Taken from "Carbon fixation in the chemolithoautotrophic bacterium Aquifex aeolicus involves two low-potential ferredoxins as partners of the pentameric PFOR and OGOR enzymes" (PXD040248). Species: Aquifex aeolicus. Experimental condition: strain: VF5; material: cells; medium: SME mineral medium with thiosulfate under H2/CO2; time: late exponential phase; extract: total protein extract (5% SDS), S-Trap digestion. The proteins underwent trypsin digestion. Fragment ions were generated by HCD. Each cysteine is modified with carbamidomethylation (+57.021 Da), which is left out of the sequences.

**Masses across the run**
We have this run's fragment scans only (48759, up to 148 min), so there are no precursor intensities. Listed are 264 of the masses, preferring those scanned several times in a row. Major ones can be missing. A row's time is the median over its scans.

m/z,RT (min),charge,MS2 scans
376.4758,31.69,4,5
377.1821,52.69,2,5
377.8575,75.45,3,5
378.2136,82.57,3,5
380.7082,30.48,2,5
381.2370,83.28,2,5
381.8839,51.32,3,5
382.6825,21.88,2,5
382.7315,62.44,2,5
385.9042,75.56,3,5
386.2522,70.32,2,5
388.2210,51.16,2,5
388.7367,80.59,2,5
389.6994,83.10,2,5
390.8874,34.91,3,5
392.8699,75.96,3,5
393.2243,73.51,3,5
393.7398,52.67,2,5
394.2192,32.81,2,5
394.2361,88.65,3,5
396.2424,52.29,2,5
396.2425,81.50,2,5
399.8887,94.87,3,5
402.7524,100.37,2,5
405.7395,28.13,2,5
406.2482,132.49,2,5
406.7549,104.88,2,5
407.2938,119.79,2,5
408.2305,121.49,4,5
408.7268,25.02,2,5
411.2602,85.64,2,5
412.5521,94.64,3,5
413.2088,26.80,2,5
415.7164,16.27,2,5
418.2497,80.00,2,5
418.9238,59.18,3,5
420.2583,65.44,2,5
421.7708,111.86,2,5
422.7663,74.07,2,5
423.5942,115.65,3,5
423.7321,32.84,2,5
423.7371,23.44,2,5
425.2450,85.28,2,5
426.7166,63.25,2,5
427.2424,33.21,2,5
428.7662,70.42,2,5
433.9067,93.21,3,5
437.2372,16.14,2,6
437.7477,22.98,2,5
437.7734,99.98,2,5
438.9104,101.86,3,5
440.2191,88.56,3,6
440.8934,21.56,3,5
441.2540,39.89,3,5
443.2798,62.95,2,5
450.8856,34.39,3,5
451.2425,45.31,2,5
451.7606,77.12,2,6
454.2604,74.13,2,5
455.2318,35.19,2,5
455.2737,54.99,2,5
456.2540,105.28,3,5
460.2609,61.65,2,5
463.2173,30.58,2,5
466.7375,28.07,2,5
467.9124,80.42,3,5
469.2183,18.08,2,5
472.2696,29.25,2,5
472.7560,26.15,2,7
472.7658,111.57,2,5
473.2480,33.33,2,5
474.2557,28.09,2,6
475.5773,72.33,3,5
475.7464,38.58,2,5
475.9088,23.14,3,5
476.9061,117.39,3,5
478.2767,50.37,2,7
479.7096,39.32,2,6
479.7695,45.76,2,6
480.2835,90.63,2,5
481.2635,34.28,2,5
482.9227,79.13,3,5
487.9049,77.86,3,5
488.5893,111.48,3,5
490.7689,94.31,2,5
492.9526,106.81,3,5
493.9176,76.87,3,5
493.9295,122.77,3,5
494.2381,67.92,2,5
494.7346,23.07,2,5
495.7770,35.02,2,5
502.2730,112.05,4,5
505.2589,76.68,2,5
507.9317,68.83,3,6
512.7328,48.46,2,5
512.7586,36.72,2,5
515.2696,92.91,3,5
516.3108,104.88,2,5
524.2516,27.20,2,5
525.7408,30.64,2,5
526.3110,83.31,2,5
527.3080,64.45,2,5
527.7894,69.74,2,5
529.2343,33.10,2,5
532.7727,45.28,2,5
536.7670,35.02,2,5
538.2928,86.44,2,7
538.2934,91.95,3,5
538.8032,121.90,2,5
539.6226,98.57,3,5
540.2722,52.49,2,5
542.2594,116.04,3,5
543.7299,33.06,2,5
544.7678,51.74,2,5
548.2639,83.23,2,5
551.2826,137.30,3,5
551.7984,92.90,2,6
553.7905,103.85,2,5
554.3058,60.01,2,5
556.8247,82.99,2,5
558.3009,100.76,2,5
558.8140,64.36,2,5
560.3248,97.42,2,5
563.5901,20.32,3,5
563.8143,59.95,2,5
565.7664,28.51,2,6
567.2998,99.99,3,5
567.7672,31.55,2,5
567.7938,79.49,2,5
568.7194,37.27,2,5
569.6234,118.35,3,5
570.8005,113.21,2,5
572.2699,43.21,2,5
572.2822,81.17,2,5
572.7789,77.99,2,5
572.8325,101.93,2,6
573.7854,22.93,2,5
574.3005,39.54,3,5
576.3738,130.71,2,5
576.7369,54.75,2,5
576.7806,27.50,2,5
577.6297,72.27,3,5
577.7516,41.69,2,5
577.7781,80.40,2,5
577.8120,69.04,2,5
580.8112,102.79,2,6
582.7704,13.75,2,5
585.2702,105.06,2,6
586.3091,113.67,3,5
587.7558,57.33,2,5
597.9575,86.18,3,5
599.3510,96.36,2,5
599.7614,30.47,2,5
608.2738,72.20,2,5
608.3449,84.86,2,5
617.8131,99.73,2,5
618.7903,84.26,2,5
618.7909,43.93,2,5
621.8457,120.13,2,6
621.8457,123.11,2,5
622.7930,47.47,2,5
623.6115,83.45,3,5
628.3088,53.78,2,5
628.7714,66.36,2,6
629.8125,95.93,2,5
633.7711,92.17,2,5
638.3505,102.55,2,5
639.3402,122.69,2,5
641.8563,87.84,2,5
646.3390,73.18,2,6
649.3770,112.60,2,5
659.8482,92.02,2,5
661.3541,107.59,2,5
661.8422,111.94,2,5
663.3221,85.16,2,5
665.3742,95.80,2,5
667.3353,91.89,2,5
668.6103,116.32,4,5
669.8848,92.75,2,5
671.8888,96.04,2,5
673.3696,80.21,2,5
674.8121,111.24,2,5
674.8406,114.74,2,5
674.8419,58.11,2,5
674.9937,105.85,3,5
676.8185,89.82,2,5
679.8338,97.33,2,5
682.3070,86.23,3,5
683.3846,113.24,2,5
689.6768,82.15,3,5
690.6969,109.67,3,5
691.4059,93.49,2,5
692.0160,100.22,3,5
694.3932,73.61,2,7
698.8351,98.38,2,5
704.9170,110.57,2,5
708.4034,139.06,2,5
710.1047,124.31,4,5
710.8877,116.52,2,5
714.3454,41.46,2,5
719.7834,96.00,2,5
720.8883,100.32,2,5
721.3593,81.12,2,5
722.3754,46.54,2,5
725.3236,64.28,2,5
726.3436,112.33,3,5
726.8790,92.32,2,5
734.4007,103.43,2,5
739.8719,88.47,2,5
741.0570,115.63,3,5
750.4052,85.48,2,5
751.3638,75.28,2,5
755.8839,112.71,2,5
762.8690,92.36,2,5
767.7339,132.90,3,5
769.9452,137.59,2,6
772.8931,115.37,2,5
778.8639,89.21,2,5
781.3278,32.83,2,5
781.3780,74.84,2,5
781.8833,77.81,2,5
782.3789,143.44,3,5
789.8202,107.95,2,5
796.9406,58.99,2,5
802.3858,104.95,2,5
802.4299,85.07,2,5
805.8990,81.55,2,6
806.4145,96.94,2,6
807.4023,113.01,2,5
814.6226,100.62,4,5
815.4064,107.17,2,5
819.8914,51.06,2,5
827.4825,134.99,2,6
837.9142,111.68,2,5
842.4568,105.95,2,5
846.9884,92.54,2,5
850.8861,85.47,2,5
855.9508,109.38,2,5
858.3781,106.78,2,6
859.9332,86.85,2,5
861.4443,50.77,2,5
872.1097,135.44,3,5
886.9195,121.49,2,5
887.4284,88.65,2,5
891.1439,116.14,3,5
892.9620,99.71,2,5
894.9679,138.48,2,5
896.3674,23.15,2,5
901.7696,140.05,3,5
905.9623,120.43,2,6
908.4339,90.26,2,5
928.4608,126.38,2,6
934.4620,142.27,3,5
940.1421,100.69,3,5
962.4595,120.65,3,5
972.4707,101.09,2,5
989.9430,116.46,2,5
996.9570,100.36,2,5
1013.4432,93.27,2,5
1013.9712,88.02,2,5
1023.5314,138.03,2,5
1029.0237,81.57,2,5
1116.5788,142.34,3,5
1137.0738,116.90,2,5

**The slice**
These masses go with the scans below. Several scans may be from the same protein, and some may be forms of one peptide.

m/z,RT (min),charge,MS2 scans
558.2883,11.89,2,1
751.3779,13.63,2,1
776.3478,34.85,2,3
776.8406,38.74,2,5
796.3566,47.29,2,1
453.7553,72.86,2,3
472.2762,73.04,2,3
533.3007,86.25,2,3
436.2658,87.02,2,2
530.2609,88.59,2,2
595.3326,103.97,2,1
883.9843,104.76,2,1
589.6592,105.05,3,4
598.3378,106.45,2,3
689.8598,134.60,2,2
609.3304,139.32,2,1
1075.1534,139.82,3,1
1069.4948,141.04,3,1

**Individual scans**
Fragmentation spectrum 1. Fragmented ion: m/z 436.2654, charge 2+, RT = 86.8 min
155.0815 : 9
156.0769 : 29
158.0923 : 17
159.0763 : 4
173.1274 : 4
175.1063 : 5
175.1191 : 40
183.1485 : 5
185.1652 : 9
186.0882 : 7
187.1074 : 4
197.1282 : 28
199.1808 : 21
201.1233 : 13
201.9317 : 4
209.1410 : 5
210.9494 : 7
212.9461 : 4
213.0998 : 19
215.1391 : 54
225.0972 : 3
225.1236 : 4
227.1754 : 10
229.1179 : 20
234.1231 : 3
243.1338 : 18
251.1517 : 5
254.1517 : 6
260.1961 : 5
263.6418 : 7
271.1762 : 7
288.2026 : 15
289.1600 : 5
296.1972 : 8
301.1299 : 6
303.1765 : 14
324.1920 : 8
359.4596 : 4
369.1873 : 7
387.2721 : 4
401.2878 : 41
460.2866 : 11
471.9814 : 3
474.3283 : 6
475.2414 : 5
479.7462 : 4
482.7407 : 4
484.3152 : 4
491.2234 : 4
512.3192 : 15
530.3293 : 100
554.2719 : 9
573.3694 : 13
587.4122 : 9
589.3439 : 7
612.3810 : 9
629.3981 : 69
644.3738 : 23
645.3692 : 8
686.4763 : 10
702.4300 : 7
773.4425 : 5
Ranked matches:
1) ELVELIR	99%
What each peak is: 530.3293 y4, 629.3981 y5, 215.1391 a2, 401.2878 y3, 175.1191 y1, 199.1808 int(LI-CO), 229.1179 int(VE), 243.1338 b2, 158.0923 y1-NH3, 512.3192 y4-H2O, 288.2026 y2, 201.1233 int(VE-CO), 227.1754 int(LI), 324.1920 b3-H2O, 271.1762 y2-NH3, 225.1236 b2-H2O

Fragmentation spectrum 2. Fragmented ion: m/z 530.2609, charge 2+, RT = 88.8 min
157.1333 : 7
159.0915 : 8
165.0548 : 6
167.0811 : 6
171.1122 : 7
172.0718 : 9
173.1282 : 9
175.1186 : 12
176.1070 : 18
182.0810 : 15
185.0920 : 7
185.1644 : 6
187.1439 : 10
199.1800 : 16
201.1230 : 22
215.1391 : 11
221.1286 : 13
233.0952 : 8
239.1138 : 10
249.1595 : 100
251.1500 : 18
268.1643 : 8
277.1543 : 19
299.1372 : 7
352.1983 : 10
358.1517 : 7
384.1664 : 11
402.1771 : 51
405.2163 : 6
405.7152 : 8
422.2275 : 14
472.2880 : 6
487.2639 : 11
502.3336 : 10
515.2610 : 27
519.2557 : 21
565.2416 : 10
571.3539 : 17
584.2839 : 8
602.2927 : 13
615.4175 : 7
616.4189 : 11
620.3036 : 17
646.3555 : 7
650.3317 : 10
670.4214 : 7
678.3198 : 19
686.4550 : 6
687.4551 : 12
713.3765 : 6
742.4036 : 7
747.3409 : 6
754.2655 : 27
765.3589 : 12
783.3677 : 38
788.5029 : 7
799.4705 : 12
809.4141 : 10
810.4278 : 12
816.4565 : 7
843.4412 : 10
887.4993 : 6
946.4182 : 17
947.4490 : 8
Ranked matches:
1) LYYTHLSY	99%
What each peak is: 249.1595 a2, 402.1771 int(YTH), 783.3677 y6, 515.2610 int(YTHL), 519.2557 y4, 678.3198 b5, 277.1543 b2, 620.3036 y5, 182.0810 y1, 602.2927 y5-H2O, 765.3589 y6-H2O, 384.1664 int(YTH-H2O), 352.1983 int(THL), 565.2416 int(YYTH), 650.3317 a5

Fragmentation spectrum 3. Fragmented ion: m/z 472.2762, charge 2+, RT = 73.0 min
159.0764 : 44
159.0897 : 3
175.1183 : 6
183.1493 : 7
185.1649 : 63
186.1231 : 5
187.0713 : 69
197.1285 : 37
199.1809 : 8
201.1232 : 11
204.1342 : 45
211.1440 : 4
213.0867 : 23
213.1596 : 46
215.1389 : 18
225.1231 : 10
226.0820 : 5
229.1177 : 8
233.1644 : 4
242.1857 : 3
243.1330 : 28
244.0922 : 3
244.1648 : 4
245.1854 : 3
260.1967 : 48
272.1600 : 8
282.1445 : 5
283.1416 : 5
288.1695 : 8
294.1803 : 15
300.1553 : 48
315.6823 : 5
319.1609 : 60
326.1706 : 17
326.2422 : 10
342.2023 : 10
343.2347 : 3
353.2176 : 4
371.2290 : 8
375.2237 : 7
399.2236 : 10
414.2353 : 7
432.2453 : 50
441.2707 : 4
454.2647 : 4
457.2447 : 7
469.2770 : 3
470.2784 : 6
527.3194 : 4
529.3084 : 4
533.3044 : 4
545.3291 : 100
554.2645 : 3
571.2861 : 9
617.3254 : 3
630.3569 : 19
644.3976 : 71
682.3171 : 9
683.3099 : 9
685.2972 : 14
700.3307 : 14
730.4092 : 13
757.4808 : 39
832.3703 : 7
Ranked matches:
1) GELVIIDGK	99%
What each peak is: 545.3291 y5, 644.3976 y6, 187.0713 b2, 185.1649 int(LV-CO), 319.1609 y3, 432.2453 y4, 300.1553 b3, 213.1596 int(LV), 204.1342 y2, 159.0764 a2, 757.4808 y7, 243.1330 int(EL), 215.1389 int(EL-CO), 201.1232 int(ID-CO), 399.2236 b4, 225.1231 int(EL-H2O), 326.2422 int(LVI), 342.2023 int(ELV), 229.1177 int(ID), 272.1600 a3, 371.2290 a4, 414.2353 y4-H2O, 186.1231 y2-H2O, 282.1445 b3-H2O, 527.3194 y5-H2O, 441.2707 int(VIID)

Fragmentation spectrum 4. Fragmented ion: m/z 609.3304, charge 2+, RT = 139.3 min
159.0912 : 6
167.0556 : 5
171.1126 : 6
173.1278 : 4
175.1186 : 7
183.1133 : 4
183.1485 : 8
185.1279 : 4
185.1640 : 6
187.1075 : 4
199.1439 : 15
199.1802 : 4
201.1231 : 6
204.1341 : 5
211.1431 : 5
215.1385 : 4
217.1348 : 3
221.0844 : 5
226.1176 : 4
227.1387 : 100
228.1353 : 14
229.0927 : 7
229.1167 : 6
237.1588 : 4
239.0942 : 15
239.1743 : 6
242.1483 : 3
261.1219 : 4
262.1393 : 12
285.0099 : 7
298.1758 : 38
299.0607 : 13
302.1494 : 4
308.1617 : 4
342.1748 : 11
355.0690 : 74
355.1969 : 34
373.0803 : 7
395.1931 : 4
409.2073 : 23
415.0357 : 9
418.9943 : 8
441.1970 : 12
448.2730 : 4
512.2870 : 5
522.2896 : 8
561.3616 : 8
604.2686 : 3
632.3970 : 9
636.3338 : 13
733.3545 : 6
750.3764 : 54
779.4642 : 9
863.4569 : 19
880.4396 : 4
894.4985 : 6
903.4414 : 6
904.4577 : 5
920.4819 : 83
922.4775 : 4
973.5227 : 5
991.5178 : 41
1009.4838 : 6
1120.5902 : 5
Ranked matches:
1) [+27.9949]-VVAGINNLFDK	85%
What each peak is: 227.1387 b2, 920.4819 y8, 750.3764 y6, 991.5178 y9, 298.1758 b3, 355.1969 b4, 409.2073 y3, 863.4569 y7, 199.1439 a2, 228.1353 int(IN), 636.3338 y5, 262.1393 y2, 342.1748 int(INN), 522.2896 y4, 229.0927 int(NN), 171.1126 int(VA), 733.3545 y6-NH3, 242.1483 int(AGI)

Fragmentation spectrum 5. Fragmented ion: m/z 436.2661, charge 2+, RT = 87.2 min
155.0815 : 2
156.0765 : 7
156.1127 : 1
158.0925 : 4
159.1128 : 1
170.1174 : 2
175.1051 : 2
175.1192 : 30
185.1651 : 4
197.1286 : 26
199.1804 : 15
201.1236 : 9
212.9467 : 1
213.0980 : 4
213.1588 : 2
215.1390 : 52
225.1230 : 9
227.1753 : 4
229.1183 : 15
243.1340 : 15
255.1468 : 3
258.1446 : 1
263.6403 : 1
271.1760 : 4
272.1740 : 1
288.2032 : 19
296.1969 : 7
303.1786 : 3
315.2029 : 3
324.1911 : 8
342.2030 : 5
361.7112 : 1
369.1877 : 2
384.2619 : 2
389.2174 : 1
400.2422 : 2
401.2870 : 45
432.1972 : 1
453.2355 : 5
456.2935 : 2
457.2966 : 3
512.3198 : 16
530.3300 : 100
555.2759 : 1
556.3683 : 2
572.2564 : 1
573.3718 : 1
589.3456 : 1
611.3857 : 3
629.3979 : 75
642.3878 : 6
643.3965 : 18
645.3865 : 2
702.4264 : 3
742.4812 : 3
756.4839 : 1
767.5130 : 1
The same precursor as scan 1 and at about the same time. Recurring here: that scan's b2, y1, y2, y3, y4 and y5.
Ranked matches:
1) ELVELIR	99%
What each peak is: 530.3300 y4, 629.3979 y5, 215.1390 a2, 401.2870 y3, 175.1192 y1, 288.2032 y2, 512.3198 y4-H2O, 243.1340 b2, 199.1804 int(LI-CO), 229.1183 int(VE), 201.1236 int(VE-CO), 225.1230 b2-H2O, 324.1911 b3-H2O, 342.2030 b3, 453.2355 b4-H2O, 271.1760 y2-NH3, 185.1651 int(LV-CO), 158.0925 y1-NH3, 227.1753 int(LI), 742.4812 y6, 315.2029 y5^2, 611.3857 y5-H2O, 384.2619 y3-NH3, 213.1588 int(LV)

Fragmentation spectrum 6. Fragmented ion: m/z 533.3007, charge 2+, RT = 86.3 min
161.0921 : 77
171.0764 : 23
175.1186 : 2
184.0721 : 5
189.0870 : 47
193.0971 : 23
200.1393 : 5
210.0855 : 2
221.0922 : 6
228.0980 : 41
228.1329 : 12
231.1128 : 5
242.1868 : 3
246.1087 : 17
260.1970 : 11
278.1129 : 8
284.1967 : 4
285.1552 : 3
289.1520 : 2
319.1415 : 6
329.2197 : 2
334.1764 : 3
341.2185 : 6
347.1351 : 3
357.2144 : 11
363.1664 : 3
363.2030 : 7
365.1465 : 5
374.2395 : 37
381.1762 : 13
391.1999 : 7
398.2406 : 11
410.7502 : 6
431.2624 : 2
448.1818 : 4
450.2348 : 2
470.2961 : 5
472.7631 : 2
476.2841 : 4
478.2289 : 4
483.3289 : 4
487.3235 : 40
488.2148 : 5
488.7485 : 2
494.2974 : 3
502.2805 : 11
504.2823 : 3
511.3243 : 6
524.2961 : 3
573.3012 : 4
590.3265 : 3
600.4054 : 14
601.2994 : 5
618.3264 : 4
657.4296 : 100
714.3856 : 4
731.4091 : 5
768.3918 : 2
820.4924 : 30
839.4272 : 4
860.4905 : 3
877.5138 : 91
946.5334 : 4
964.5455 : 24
Ranked matches:
1) TSGYGIINLK	99%
What each peak is: 657.4296 y6, 877.5138 y8, 161.0921 a2, 189.0870 b2, 228.0980 b3-H2O, 487.3235 y4, 374.2395 y3, 820.4924 y7, 964.5455 y9, 171.0764 b2-H2O, 193.0971 int(GY-CO), 246.1087 b3, 600.4054 y5, 228.1329 int(IN), 398.2406 int(GIIN), 357.2144 y3-NH3, 260.1970 y2, 278.1129 int(GYG), 391.1999 int(GYGI), 410.7502 y7^2, 341.2185 int(IIN), 221.0922 int(GY), 470.2961 y4-NH3, 365.1465 int(SGYG), 200.1393 int(IN-CO), 284.1967 int(GII), 946.5334 y9-H2O, 448.1818 b5-H2O, 334.1764 int(YGI), 242.1868 y2-H2O, 860.4905 y8-NH3, 524.2961 precursor-H2O^2, 329.2197 y6^2

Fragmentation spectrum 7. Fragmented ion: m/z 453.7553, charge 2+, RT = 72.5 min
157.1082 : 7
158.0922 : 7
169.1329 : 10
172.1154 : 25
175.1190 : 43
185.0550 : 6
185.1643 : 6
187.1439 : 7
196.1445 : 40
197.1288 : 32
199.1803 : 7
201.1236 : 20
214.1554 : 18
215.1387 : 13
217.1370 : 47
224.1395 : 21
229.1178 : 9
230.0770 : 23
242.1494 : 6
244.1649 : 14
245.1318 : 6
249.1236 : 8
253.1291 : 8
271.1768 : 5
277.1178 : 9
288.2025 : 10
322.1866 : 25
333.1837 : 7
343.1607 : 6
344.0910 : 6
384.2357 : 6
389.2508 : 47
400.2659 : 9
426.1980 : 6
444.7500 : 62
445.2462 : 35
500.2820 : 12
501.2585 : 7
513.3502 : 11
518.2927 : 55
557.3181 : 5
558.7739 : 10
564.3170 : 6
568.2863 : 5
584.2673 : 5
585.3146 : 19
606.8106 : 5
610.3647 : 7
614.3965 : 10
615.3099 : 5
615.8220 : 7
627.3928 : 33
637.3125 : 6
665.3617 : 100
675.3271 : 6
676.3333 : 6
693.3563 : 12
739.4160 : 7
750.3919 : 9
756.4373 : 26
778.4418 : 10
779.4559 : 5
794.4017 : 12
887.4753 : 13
Ranked matches:
1) QLFETIR	99%
What each peak is: 665.3617 y5, 444.7500 precursor-H2O^2, 518.2927 y4, 389.2508 y3, 175.1190 y1, 445.2462 precursor-NH3^2, 197.1288 int(TI-H2O), 224.1395 b2-H2O, 214.1554 a2, 215.1387 int(TI), 500.2820 y4-H2O, 288.2025 y2, 778.4418 y6, 277.1178 int(FE), 249.1236 int(FE-CO), 158.0922 y1-NH3, 187.1439 int(TI-CO), 333.1837 y5^2, 157.1082 y1-H2O, 242.1494 b2, 271.1768 y2-NH3
Likely also present: MLDNMENLRPK, charge 3, m/z 454.23; its peaks: 244.1649 y2, 245.1318 b2, 400.2659 y3, 513.3502 y4, 627.3928 y5, 756.4373 y6, 887.4753 y7

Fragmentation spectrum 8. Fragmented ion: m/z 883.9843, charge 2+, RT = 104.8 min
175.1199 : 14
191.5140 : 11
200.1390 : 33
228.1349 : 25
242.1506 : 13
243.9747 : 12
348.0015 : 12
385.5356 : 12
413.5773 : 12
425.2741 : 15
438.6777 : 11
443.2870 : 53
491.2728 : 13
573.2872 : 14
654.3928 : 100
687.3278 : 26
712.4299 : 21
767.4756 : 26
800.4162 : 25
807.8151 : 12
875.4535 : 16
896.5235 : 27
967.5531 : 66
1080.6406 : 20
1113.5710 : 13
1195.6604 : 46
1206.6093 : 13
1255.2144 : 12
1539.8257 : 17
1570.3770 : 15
Ranked matches:
1) NITDKDIAEIPPLTAR	99%
What each peak is: 654.3928 y6, 967.5531 y9, 1195.6604 y11, 200.1390 a2, 896.5235 y8, 687.3278 b6, 767.4756 y7, 228.1349 b2, 800.4162 b7, 1080.6406 y10, 1539.8257 y14, 175.1199 y1, 1113.5710 b10

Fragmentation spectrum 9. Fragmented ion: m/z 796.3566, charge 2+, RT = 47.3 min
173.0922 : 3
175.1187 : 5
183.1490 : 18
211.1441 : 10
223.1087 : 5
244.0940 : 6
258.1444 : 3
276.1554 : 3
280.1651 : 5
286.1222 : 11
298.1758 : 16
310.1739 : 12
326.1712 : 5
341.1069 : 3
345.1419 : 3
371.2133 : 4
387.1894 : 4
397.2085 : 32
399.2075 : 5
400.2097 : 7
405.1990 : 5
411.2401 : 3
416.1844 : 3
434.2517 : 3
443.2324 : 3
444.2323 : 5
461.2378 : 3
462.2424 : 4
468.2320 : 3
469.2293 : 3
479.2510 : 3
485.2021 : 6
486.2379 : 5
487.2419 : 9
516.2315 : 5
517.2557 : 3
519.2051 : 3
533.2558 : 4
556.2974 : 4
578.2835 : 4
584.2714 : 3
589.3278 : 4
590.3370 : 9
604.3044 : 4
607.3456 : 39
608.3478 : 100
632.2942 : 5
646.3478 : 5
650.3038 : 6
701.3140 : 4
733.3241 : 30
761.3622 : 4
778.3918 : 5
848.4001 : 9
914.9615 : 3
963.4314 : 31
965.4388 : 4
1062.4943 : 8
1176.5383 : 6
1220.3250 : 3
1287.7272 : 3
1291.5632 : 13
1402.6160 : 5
Ranked matches:
1) ATQDNVDSDLQEEK	99%
What each peak is: 963.4314 y8, 1291.5632 y11, 848.4001 y7, 1062.4943 y9, 1176.5383 y10, 405.1990 y3, 646.3478 y5, 516.2315 y4-NH3, 533.2558 y4, 701.3140 y12-H2O^2, 387.1894 y3-H2O, 761.3622 y6, 276.1554 y2, 345.1419 int(TQD), 258.1444 y2-H2O, 173.0922 b2

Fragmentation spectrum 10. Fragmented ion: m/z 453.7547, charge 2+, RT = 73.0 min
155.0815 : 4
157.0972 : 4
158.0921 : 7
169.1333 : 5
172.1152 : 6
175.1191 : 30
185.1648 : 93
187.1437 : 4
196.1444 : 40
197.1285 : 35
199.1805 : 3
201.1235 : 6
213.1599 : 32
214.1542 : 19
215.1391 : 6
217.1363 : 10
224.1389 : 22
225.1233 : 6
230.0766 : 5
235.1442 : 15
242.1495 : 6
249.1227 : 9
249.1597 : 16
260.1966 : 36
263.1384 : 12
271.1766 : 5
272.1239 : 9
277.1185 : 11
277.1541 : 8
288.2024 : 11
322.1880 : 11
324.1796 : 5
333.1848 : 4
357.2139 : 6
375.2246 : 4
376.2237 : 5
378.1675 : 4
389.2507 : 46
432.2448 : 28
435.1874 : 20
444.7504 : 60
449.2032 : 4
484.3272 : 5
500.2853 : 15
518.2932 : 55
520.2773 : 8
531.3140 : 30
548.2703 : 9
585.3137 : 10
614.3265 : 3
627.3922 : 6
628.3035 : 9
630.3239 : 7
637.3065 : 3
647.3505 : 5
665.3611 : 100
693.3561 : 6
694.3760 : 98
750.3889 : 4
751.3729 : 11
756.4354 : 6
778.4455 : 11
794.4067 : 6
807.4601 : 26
The same precursor as scan 7 and at about the same time. Shared peaks include scan 7's b2, y1, y2, y3, y4, y5, y5^2 and y6.
Ranked matches:
1) QLFETIR	99%
What each peak is: 665.3611 y5, 444.7504 precursor-H2O^2, 518.2932 y4, 389.2507 y3, 175.1191 y1, 224.1389 b2-H2O, 214.1542 a2, 500.2853 y4-H2O, 778.4455 y6, 288.2024 y2, 158.0921 y1-NH3, 225.1233 b2-NH3, 242.1495 b2, 324.1796 y5-H2O^2, 647.3505 y5-H2O, 271.1766 y2-NH3, 333.1848 y5^2, 378.1675 int(FET)

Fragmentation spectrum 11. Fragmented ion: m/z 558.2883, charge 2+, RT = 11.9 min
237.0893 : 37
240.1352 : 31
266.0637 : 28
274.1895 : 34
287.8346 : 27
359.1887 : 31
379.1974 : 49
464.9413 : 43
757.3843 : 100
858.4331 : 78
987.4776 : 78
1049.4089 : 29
Ranked matches:
1) KETPQEEVR	99%
What each peak is: 757.3843 y6, 858.4331 y7, 987.4776 y8, 379.1974 y6^2, 274.1895 y2, 240.1352 b2-H2O, 359.1887 b3

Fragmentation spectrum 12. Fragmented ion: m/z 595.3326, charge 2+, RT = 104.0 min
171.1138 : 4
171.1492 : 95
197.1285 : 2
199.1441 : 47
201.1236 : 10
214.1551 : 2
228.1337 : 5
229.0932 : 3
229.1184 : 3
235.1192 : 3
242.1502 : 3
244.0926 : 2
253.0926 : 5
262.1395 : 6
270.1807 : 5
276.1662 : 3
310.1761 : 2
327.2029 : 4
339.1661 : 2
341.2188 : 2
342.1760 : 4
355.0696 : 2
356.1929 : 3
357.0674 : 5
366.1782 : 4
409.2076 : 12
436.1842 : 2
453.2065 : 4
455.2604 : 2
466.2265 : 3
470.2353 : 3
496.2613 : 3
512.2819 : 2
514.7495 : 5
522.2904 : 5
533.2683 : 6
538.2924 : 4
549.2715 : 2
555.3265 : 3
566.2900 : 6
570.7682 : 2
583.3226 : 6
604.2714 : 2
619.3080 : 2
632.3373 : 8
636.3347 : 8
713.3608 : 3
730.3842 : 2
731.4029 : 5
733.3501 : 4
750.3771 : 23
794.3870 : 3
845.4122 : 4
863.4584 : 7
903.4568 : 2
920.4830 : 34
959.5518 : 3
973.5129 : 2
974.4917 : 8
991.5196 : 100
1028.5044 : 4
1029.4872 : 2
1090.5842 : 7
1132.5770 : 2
Relative to scan 4, this peptide measures about 28.00 Da lighter. Shared peaks include scan 4's y2, y3, y4, y5, y6, y7, y8 and y9. Shifted by that mass: that scan's b2 to 199.1441, b3 to 270.1807, b4 to 327.2029.
Ranked matches:
1) VVAGINNLFDK	99%
What each peak is: 991.5196 y9, 171.1492 a2, 199.1441 b2, 920.4830 y8, 750.3771 y6, 409.2076 y3, 974.4917 y9-NH3, 636.3347 y5, 863.4584 y7, 1090.5842 y10, 262.1395 y2, 270.1807 b3, 522.2904 y4, 228.1337 int(IN), 342.1760 int(INN), 171.1138 int(VA), 327.2029 b4, 733.3501 y6-NH3, 496.2613 y9^2, 356.1929 int(AGIN), 229.0932 int(NN), 242.1502 int(AGI), 455.2604 int(INNL), 619.3080 y5-NH3, 341.2188 int(VAGI), 973.5129 y9-H2O, 903.4568 y8-NH3

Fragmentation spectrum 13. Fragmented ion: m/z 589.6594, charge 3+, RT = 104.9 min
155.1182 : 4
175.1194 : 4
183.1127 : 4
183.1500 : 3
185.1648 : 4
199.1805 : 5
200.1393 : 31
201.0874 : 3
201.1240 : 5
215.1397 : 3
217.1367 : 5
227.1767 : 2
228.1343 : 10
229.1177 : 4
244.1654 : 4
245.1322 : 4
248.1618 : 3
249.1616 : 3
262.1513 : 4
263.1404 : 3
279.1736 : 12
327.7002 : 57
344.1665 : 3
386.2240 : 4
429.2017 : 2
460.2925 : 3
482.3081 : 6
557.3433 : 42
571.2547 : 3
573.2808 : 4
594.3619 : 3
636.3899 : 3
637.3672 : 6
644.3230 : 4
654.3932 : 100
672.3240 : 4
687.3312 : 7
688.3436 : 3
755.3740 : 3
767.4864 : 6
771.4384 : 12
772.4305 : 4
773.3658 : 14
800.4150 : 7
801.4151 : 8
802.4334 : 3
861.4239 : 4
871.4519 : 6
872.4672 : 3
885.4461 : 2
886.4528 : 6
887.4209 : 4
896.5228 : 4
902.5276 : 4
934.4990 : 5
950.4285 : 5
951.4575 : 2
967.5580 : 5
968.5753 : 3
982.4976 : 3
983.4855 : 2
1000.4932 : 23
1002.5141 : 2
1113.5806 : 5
The same neutral mass as scan 8, in a different charge state and at about the same time. Recurring here: that scan's b2, b6, b7, b10, y1, y6, y8 and y9.
Ranked matches:
1) NITDKDIAEIPPLTAR	99%
What each peak is: 654.3932 y6, 327.7002 y6^2, 557.3433 y5, 200.1393 a2, 1000.4932 b9, 279.1736 y5^2, 228.1343 b2, 687.3312 b6, 800.4150 b7, 871.4519 b8, 637.3672 y6-NH3, 201.1240 int(DI-CO), 967.5580 y9, 1113.5806 b10, 175.1194 y1, 896.5228 y8, 229.1177 int(DI), 460.2925 y4, 215.1397 int(IT), 201.0874 int(AE), 636.3899 y6-H2O, 344.1665 b6^2, 429.2017 int(DIAE)

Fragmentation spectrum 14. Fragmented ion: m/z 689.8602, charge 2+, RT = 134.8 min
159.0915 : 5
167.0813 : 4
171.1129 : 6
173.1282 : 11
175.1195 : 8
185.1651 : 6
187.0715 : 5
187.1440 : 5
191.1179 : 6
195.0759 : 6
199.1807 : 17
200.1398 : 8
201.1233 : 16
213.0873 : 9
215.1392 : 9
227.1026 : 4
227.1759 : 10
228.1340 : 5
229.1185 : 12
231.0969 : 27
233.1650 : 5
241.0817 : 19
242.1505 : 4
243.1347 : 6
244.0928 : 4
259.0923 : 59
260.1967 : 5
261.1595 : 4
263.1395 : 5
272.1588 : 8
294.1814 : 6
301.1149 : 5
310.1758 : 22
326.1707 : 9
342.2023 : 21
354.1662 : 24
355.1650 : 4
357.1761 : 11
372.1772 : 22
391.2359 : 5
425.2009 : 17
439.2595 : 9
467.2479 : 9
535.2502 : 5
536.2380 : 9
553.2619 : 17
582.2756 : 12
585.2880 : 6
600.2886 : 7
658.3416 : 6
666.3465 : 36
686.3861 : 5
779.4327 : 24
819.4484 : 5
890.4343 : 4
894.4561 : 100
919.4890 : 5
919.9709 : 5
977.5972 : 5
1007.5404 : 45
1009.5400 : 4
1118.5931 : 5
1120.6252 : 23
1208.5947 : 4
Ranked matches:
1) EELIDILQDYK	99%
What each peak is: 894.4561 y7, 259.0923 b2, 1007.5404 y8, 666.3465 y5, 231.0969 a2, 779.4327 y6, 354.1662 b3-H2O, 1120.6252 y9, 372.1772 b3, 310.1758 y2, 342.2023 int(LID), 241.0817 b2-H2O, 199.1807 int(LI-CO), 553.2619 y4, 425.2009 y3, 201.1233 int(ID-CO), 582.2756 b5-H2O, 229.1185 int(ID), 357.1761 int(LQD), 227.1759 int(LI), 536.2380 y4-NH3, 215.1392 int(EL-CO), 467.2479 b4-H2O, 600.2886 b5, 243.1347 int(EL), 535.2502 y4-H2O, 244.0928 int(QD), 242.1505 int(LQ)

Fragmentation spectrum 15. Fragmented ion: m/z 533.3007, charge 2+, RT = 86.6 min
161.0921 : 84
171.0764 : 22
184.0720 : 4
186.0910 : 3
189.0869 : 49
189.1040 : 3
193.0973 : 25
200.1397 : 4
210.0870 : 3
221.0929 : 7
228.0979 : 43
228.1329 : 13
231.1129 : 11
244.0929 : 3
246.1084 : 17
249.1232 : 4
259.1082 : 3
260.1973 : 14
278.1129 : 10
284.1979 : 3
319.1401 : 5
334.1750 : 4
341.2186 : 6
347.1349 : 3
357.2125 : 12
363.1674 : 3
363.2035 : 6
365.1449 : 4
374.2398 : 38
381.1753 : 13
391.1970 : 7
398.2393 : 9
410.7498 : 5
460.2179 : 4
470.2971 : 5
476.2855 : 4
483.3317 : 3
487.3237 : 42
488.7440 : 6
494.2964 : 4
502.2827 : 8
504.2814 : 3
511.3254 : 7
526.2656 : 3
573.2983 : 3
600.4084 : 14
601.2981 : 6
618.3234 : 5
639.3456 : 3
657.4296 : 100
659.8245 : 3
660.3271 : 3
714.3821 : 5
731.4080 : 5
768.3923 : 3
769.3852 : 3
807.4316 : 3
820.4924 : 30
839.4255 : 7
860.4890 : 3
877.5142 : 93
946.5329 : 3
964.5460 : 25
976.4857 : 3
Same precursor as scan 6 and at about the same time. The peaks in common include that scan's y3, y4, y5, y6, y7, y7^2, y8 and y9.
Ranked matches:
1) TSGYGIINLK	99%
What each peak is: 657.4296 y6, 877.5142 y8, 161.0921 a2, 189.0869 b2, 228.0979 b3-H2O, 487.3237 y4, 374.2398 y3, 820.4924 y7, 193.0973 int(GY-CO), 964.5460 y9, 171.0764 b2-H2O, 246.1084 b3, 600.4084 y5, 260.1973 y2, 228.1329 int(IN), 357.2125 y3-NH3, 278.1129 int(GYG), 398.2393 int(GIIN), 391.1970 int(GYGI), 221.0929 int(GY), 341.2186 int(IIN), 470.2971 y4-NH3, 410.7498 y7^2, 365.1449 int(SGYG), 200.1397 int(IN-CO), 334.1750 int(YGI), 860.4890 y8-NH3, 946.5329 y9-H2O, 284.1979 int(GII)

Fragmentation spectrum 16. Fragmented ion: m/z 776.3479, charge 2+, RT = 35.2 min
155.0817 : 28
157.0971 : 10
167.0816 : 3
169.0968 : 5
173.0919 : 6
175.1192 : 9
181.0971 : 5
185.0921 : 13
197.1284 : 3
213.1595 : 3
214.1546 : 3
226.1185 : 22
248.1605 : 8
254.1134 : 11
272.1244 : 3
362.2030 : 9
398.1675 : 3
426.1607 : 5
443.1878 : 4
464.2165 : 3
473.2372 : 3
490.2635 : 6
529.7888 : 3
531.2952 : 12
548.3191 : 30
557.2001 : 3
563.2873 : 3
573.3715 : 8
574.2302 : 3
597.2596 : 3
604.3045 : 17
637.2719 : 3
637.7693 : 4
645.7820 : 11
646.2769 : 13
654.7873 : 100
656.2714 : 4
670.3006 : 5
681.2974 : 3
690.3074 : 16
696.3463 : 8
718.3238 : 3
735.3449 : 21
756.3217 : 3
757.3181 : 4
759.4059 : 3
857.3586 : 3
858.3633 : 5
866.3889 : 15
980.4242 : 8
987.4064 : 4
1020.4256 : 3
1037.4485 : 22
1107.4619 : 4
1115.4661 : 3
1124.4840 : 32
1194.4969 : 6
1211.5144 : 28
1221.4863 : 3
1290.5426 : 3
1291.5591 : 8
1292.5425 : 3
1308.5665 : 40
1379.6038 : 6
Ranked matches:
1) ATAPSSGNMMNQNTK	99%
What each peak is: 654.7873 y12^2, 1308.5665 y12, 1124.4840 y10, 1211.5144 y11, 155.0817 b2-H2O, 1037.4485 y9, 226.1185 b3-H2O, 735.3449 y6, 604.3045 y5, 690.3074 y13^2, 866.3889 y7, 185.0921 int(PS), 646.2769 y12-NH3^2, 254.1134 int(PSS-H2O), 645.7820 y12-H2O^2, 157.0971 int(PS-CO), 362.2030 y3, 248.1605 y2, 980.4242 y8, 173.0919 b2, 1379.6038 y13, 490.2635 y4, 1194.4969 y11-NH3, 169.0968 int(AP), 1107.4619 y10-NH3, 443.1878 int(PSSGN), 574.2302 int(PSSGNM), 1020.4256 y9-NH3, 681.2974 y13-H2O^2, 473.2372 y4-NH3, 167.0816 int(PS-H2O), 272.1244 int(PSS), 718.3238 y6-NH3, 597.2596 y11-H2O^2

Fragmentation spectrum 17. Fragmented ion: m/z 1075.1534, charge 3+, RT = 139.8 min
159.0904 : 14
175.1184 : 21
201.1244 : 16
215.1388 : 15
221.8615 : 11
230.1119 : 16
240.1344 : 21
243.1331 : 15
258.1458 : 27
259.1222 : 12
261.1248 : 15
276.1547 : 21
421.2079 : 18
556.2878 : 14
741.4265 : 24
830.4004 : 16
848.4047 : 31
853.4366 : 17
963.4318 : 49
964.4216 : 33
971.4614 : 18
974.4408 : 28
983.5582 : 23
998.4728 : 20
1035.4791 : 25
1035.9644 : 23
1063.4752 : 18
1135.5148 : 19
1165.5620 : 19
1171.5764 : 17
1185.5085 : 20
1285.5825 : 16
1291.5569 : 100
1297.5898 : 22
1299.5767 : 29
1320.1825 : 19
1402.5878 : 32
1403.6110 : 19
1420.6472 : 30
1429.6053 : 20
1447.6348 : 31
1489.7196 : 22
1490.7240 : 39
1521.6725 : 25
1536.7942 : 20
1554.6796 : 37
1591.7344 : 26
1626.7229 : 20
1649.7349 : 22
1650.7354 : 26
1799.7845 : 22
Ranked matches:
1) YDTGMYFGQVEGVLAATQDNVDSDLQEEK via the M+1 peak	60%
What each peak is: 1291.5569 y11, 963.4318 y8, 1402.5878 y12-NH3, 848.4047 y7, 1447.6348 b13, 258.1458 y2-H2O, 1591.7344 y14, 1521.6725 y28-NH3^2, 276.1547 y2, 1429.6053 b13-H2O, 830.4004 y7-H2O

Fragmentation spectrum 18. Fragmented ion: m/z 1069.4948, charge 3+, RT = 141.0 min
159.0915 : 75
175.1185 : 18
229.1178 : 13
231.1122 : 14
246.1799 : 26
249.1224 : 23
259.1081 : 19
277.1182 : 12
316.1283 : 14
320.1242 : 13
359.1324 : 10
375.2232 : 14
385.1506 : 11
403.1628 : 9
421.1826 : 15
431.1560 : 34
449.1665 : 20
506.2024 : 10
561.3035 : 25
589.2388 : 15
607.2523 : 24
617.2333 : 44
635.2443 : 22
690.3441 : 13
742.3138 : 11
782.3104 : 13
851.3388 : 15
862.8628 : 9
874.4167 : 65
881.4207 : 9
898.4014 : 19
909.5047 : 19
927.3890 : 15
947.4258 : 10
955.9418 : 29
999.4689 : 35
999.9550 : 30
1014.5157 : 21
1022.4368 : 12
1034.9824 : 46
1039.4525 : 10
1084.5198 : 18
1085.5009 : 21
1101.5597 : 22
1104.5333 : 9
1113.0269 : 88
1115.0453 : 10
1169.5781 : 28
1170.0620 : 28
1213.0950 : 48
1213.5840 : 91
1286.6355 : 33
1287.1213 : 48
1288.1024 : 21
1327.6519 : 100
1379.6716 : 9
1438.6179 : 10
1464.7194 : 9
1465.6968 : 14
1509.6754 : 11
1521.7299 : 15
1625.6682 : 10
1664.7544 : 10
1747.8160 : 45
Ranked matches:
1) EFGDWFSIGVASYPEGHPESPNLEWEVK	99%
What each peak is: 1327.6519 y11, 1213.5840 y10-NH3, 1113.0269 y20^2, 159.0915 W immonium, 874.4167 y15^2, 1213.0950 y22^2, 1034.9824 y18^2, 1747.8160 y15, 617.2333 b5-H2O, 999.4689 y17^2, 431.1560 b4-H2O, 1286.6355 y23^2, 955.9418 y16^2, 1169.5781 y21^2, 246.1799 y2, 561.3035 y4, 607.2523 a5, 249.1224 a2, 635.2443 b5, 1101.5597 y9, 1014.5157 y8, 449.1665 b4, 259.1081 b2-H2O, 1084.5198 y19^2, 421.1826 int(PEGH), 851.3388 b7-H2O, 1521.7299 y13, 1465.6968 y26^2, 316.1283 b3-H2O, 375.2232 y3, 229.1178 int(EV), 782.3104 b6, 320.1242 int(FGD), 690.3441 y5, 277.1182 b2, 359.1324 int(GDW), 947.4258 y16-NH3^2, 506.2024 int(FGDW), 1039.4525 b9, 1379.6716 y24^2, 1464.7194 y12

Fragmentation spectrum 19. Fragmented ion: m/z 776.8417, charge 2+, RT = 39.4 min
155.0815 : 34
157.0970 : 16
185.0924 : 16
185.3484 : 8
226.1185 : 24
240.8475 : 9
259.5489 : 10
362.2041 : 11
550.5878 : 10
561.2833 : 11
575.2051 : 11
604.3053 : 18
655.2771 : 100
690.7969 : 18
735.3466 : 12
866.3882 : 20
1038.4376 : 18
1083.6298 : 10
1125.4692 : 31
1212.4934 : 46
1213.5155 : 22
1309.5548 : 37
Compared with scan 16, this peptide measures about 0.99 Da heavier. Shared peaks include that scan's y3, y5, y6 and y7. Moved by the same mass, divided by the ion's charge: that scan's y9 to 1038.4376, y10 to 1125.4692, y11 to 1212.4934, y12 to 1309.5548, y12^2 to 655.2771.
Ranked matches:
1) ATAPSSGN[+0.9840]MMNQNTK	98%
What each peak is: 655.2771 y12^2, 1212.4934 y11, 1309.5548 y12, 155.0815 b2-H2O, 1125.4692 y10, 226.1185 b3-H2O, 866.3882 y7, 690.7969 y13^2, 604.3053 y5, 1038.4376 y9, 185.0924 int(PS), 157.0970 int(PS-CO), 735.3466 y6, 362.2041 y3

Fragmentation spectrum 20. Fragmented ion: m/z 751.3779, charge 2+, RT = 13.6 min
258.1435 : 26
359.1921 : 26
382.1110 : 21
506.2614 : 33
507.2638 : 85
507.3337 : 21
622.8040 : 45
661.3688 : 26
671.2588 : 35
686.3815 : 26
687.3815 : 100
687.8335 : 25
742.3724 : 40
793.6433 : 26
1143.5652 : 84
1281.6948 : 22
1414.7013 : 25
Ranked matches:
1) KETPQEEVREEK	60%
What each peak is: 1143.5652 y9, 622.8040 y10^2, 742.3724 precursor-H2O^2, 359.1921 b3, 258.1435 b2

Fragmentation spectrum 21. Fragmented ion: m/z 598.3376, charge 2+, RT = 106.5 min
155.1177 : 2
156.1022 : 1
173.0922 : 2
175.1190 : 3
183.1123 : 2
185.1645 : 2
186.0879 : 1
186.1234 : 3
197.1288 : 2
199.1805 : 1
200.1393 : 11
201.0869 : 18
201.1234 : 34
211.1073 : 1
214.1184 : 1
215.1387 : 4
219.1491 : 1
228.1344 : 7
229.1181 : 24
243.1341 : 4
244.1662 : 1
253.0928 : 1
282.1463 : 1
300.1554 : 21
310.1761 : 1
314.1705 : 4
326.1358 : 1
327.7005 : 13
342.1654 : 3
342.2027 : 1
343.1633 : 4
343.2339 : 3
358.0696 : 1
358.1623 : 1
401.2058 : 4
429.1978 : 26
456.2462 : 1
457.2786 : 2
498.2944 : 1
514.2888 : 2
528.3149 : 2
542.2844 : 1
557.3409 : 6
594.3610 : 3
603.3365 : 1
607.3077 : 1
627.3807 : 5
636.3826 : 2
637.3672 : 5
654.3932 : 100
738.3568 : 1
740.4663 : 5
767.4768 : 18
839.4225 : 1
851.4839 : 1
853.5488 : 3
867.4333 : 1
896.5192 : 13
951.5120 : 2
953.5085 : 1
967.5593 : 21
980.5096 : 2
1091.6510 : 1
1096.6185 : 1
Against scan 8, the neutral mass is about 571.29 Da lighter. Shared peaks include scan 8's y1, y6, y7, y8 and y9. Shifted by that mass: scan 8's b7 to 229.1181 (b2 here), b10 to 542.2844 (b5 here).
Ranked matches:
1) DIAEIPPLTAR	99%
What each peak is: 654.3932 y6, 201.1234 a2, 429.1978 b4, 229.1181 b2, 300.1554 b3, 967.5593 y9, 767.4768 y7, 201.0869 int(AE), 896.5192 y8, 327.7005 y6^2, 557.3409 y5, 637.3672 y6-NH3, 314.1705 int(IAE), 215.1387 int(LT), 401.2058 a4, 243.1341 int(EI), 175.1190 y1, 197.1288 int(LT-H2O), 636.3826 y6-H2O, 173.0922 int(TA), 514.2888 a5, 282.1463 b3-H2O, 542.2844 b5, 211.1073 b2-H2O

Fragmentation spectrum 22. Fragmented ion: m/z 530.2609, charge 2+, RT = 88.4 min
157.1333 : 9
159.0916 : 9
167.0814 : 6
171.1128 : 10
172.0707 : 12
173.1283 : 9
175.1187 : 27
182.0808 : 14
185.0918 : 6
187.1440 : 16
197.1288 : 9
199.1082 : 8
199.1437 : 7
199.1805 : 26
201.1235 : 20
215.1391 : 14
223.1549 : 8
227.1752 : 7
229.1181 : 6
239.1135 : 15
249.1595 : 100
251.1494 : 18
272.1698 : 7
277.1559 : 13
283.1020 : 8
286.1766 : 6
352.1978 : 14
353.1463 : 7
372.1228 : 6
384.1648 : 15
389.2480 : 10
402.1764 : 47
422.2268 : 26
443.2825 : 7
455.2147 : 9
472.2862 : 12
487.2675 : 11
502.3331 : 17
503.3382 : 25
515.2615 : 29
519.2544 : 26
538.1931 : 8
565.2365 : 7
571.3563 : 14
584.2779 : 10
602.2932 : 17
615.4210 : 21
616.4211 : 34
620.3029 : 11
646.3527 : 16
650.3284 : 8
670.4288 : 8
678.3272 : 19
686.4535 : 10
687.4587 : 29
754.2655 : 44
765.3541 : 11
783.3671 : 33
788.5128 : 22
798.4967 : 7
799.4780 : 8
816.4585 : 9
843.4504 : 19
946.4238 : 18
The same precursor as scan 2 and at about the same time. Shared peaks include scan 2's b2, b5, y1, y4, y5 and y6.
Ranked matches:
1) LYYTHLSY	99%
What each peak is: 249.1595 a2, 402.1764 int(YTH), 783.3671 y6, 515.2615 int(YTHL), 519.2544 y4, 678.3272 b5, 946.4238 y7, 602.2932 y5-H2O, 384.1648 int(YTH-H2O), 352.1978 int(THL), 182.0808 y1, 277.1559 b2, 620.3029 y5, 765.3541 y6-H2O, 650.3284 a5, 565.2365 int(YYTH)

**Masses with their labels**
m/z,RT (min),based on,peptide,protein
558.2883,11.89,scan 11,KETPQEEVR,fliN
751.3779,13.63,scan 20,KETPQEEVREEK (uncertain),"fliN, if the peptide is right"
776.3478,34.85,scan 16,ATAPSSGNMMNQNTK,oprC
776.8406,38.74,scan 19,ATAPSSGN[+0.9840]MMNQNTK,oprC
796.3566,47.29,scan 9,ATQDNVDSDLQEEK,oprC
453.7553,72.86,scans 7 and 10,QLFETIR,metF
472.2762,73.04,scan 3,GELVIIDGK,fliN
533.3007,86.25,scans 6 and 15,TSGYGIINLK,oprC
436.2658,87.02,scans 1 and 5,ELVELIR,metF
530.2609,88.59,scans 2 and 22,LYYTHLSY,oprC
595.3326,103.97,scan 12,VVAGINNLFDK,oprC
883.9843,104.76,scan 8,NITDKDIAEIPPLTAR,oprC
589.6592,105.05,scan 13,NITDKDIAEIPPLTAR,oprC
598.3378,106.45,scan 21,DIAEIPPLTAR,oprC
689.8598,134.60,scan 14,EELIDILQDYK,metF
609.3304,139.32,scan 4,[+27.9949]-VVAGINNLFDK,oprC
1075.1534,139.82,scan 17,YDTGMYFGQVEGVLAATQDNVDSDLQEEK via the M+1 peak (uncertain),"oprC, if the peptide is right"
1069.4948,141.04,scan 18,EFGDWFSIGVASYPEGHPESPNLEWEVK,metF

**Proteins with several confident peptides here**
- Scans 1, 5, 7, 10, 14 and 18: 4 peptides of 5,10-methylenetetrahydrofolate reductase (metF, O67422). These scans cover residues 29-35, 86-96, 129-135 and 137-164 of its 296 residues.
- Scans 2, 4, 6, 8, 9, 12, 13, 15, 16, 19, 21 and 22: 7 peptides of Outer membrane protein c (oprC, O66812). These scans cover residues 507-521, 568-583, 603-626 and 636-654 of its 680 residues. Scan 17 may belong here too.
- Scans 3 and 11: 2 peptides of Flagellar motor switch protein FliN (fliN, O67495). These scans cover residues 13-21 and 91-99 of its 112 residues. Scan 20 may belong here too.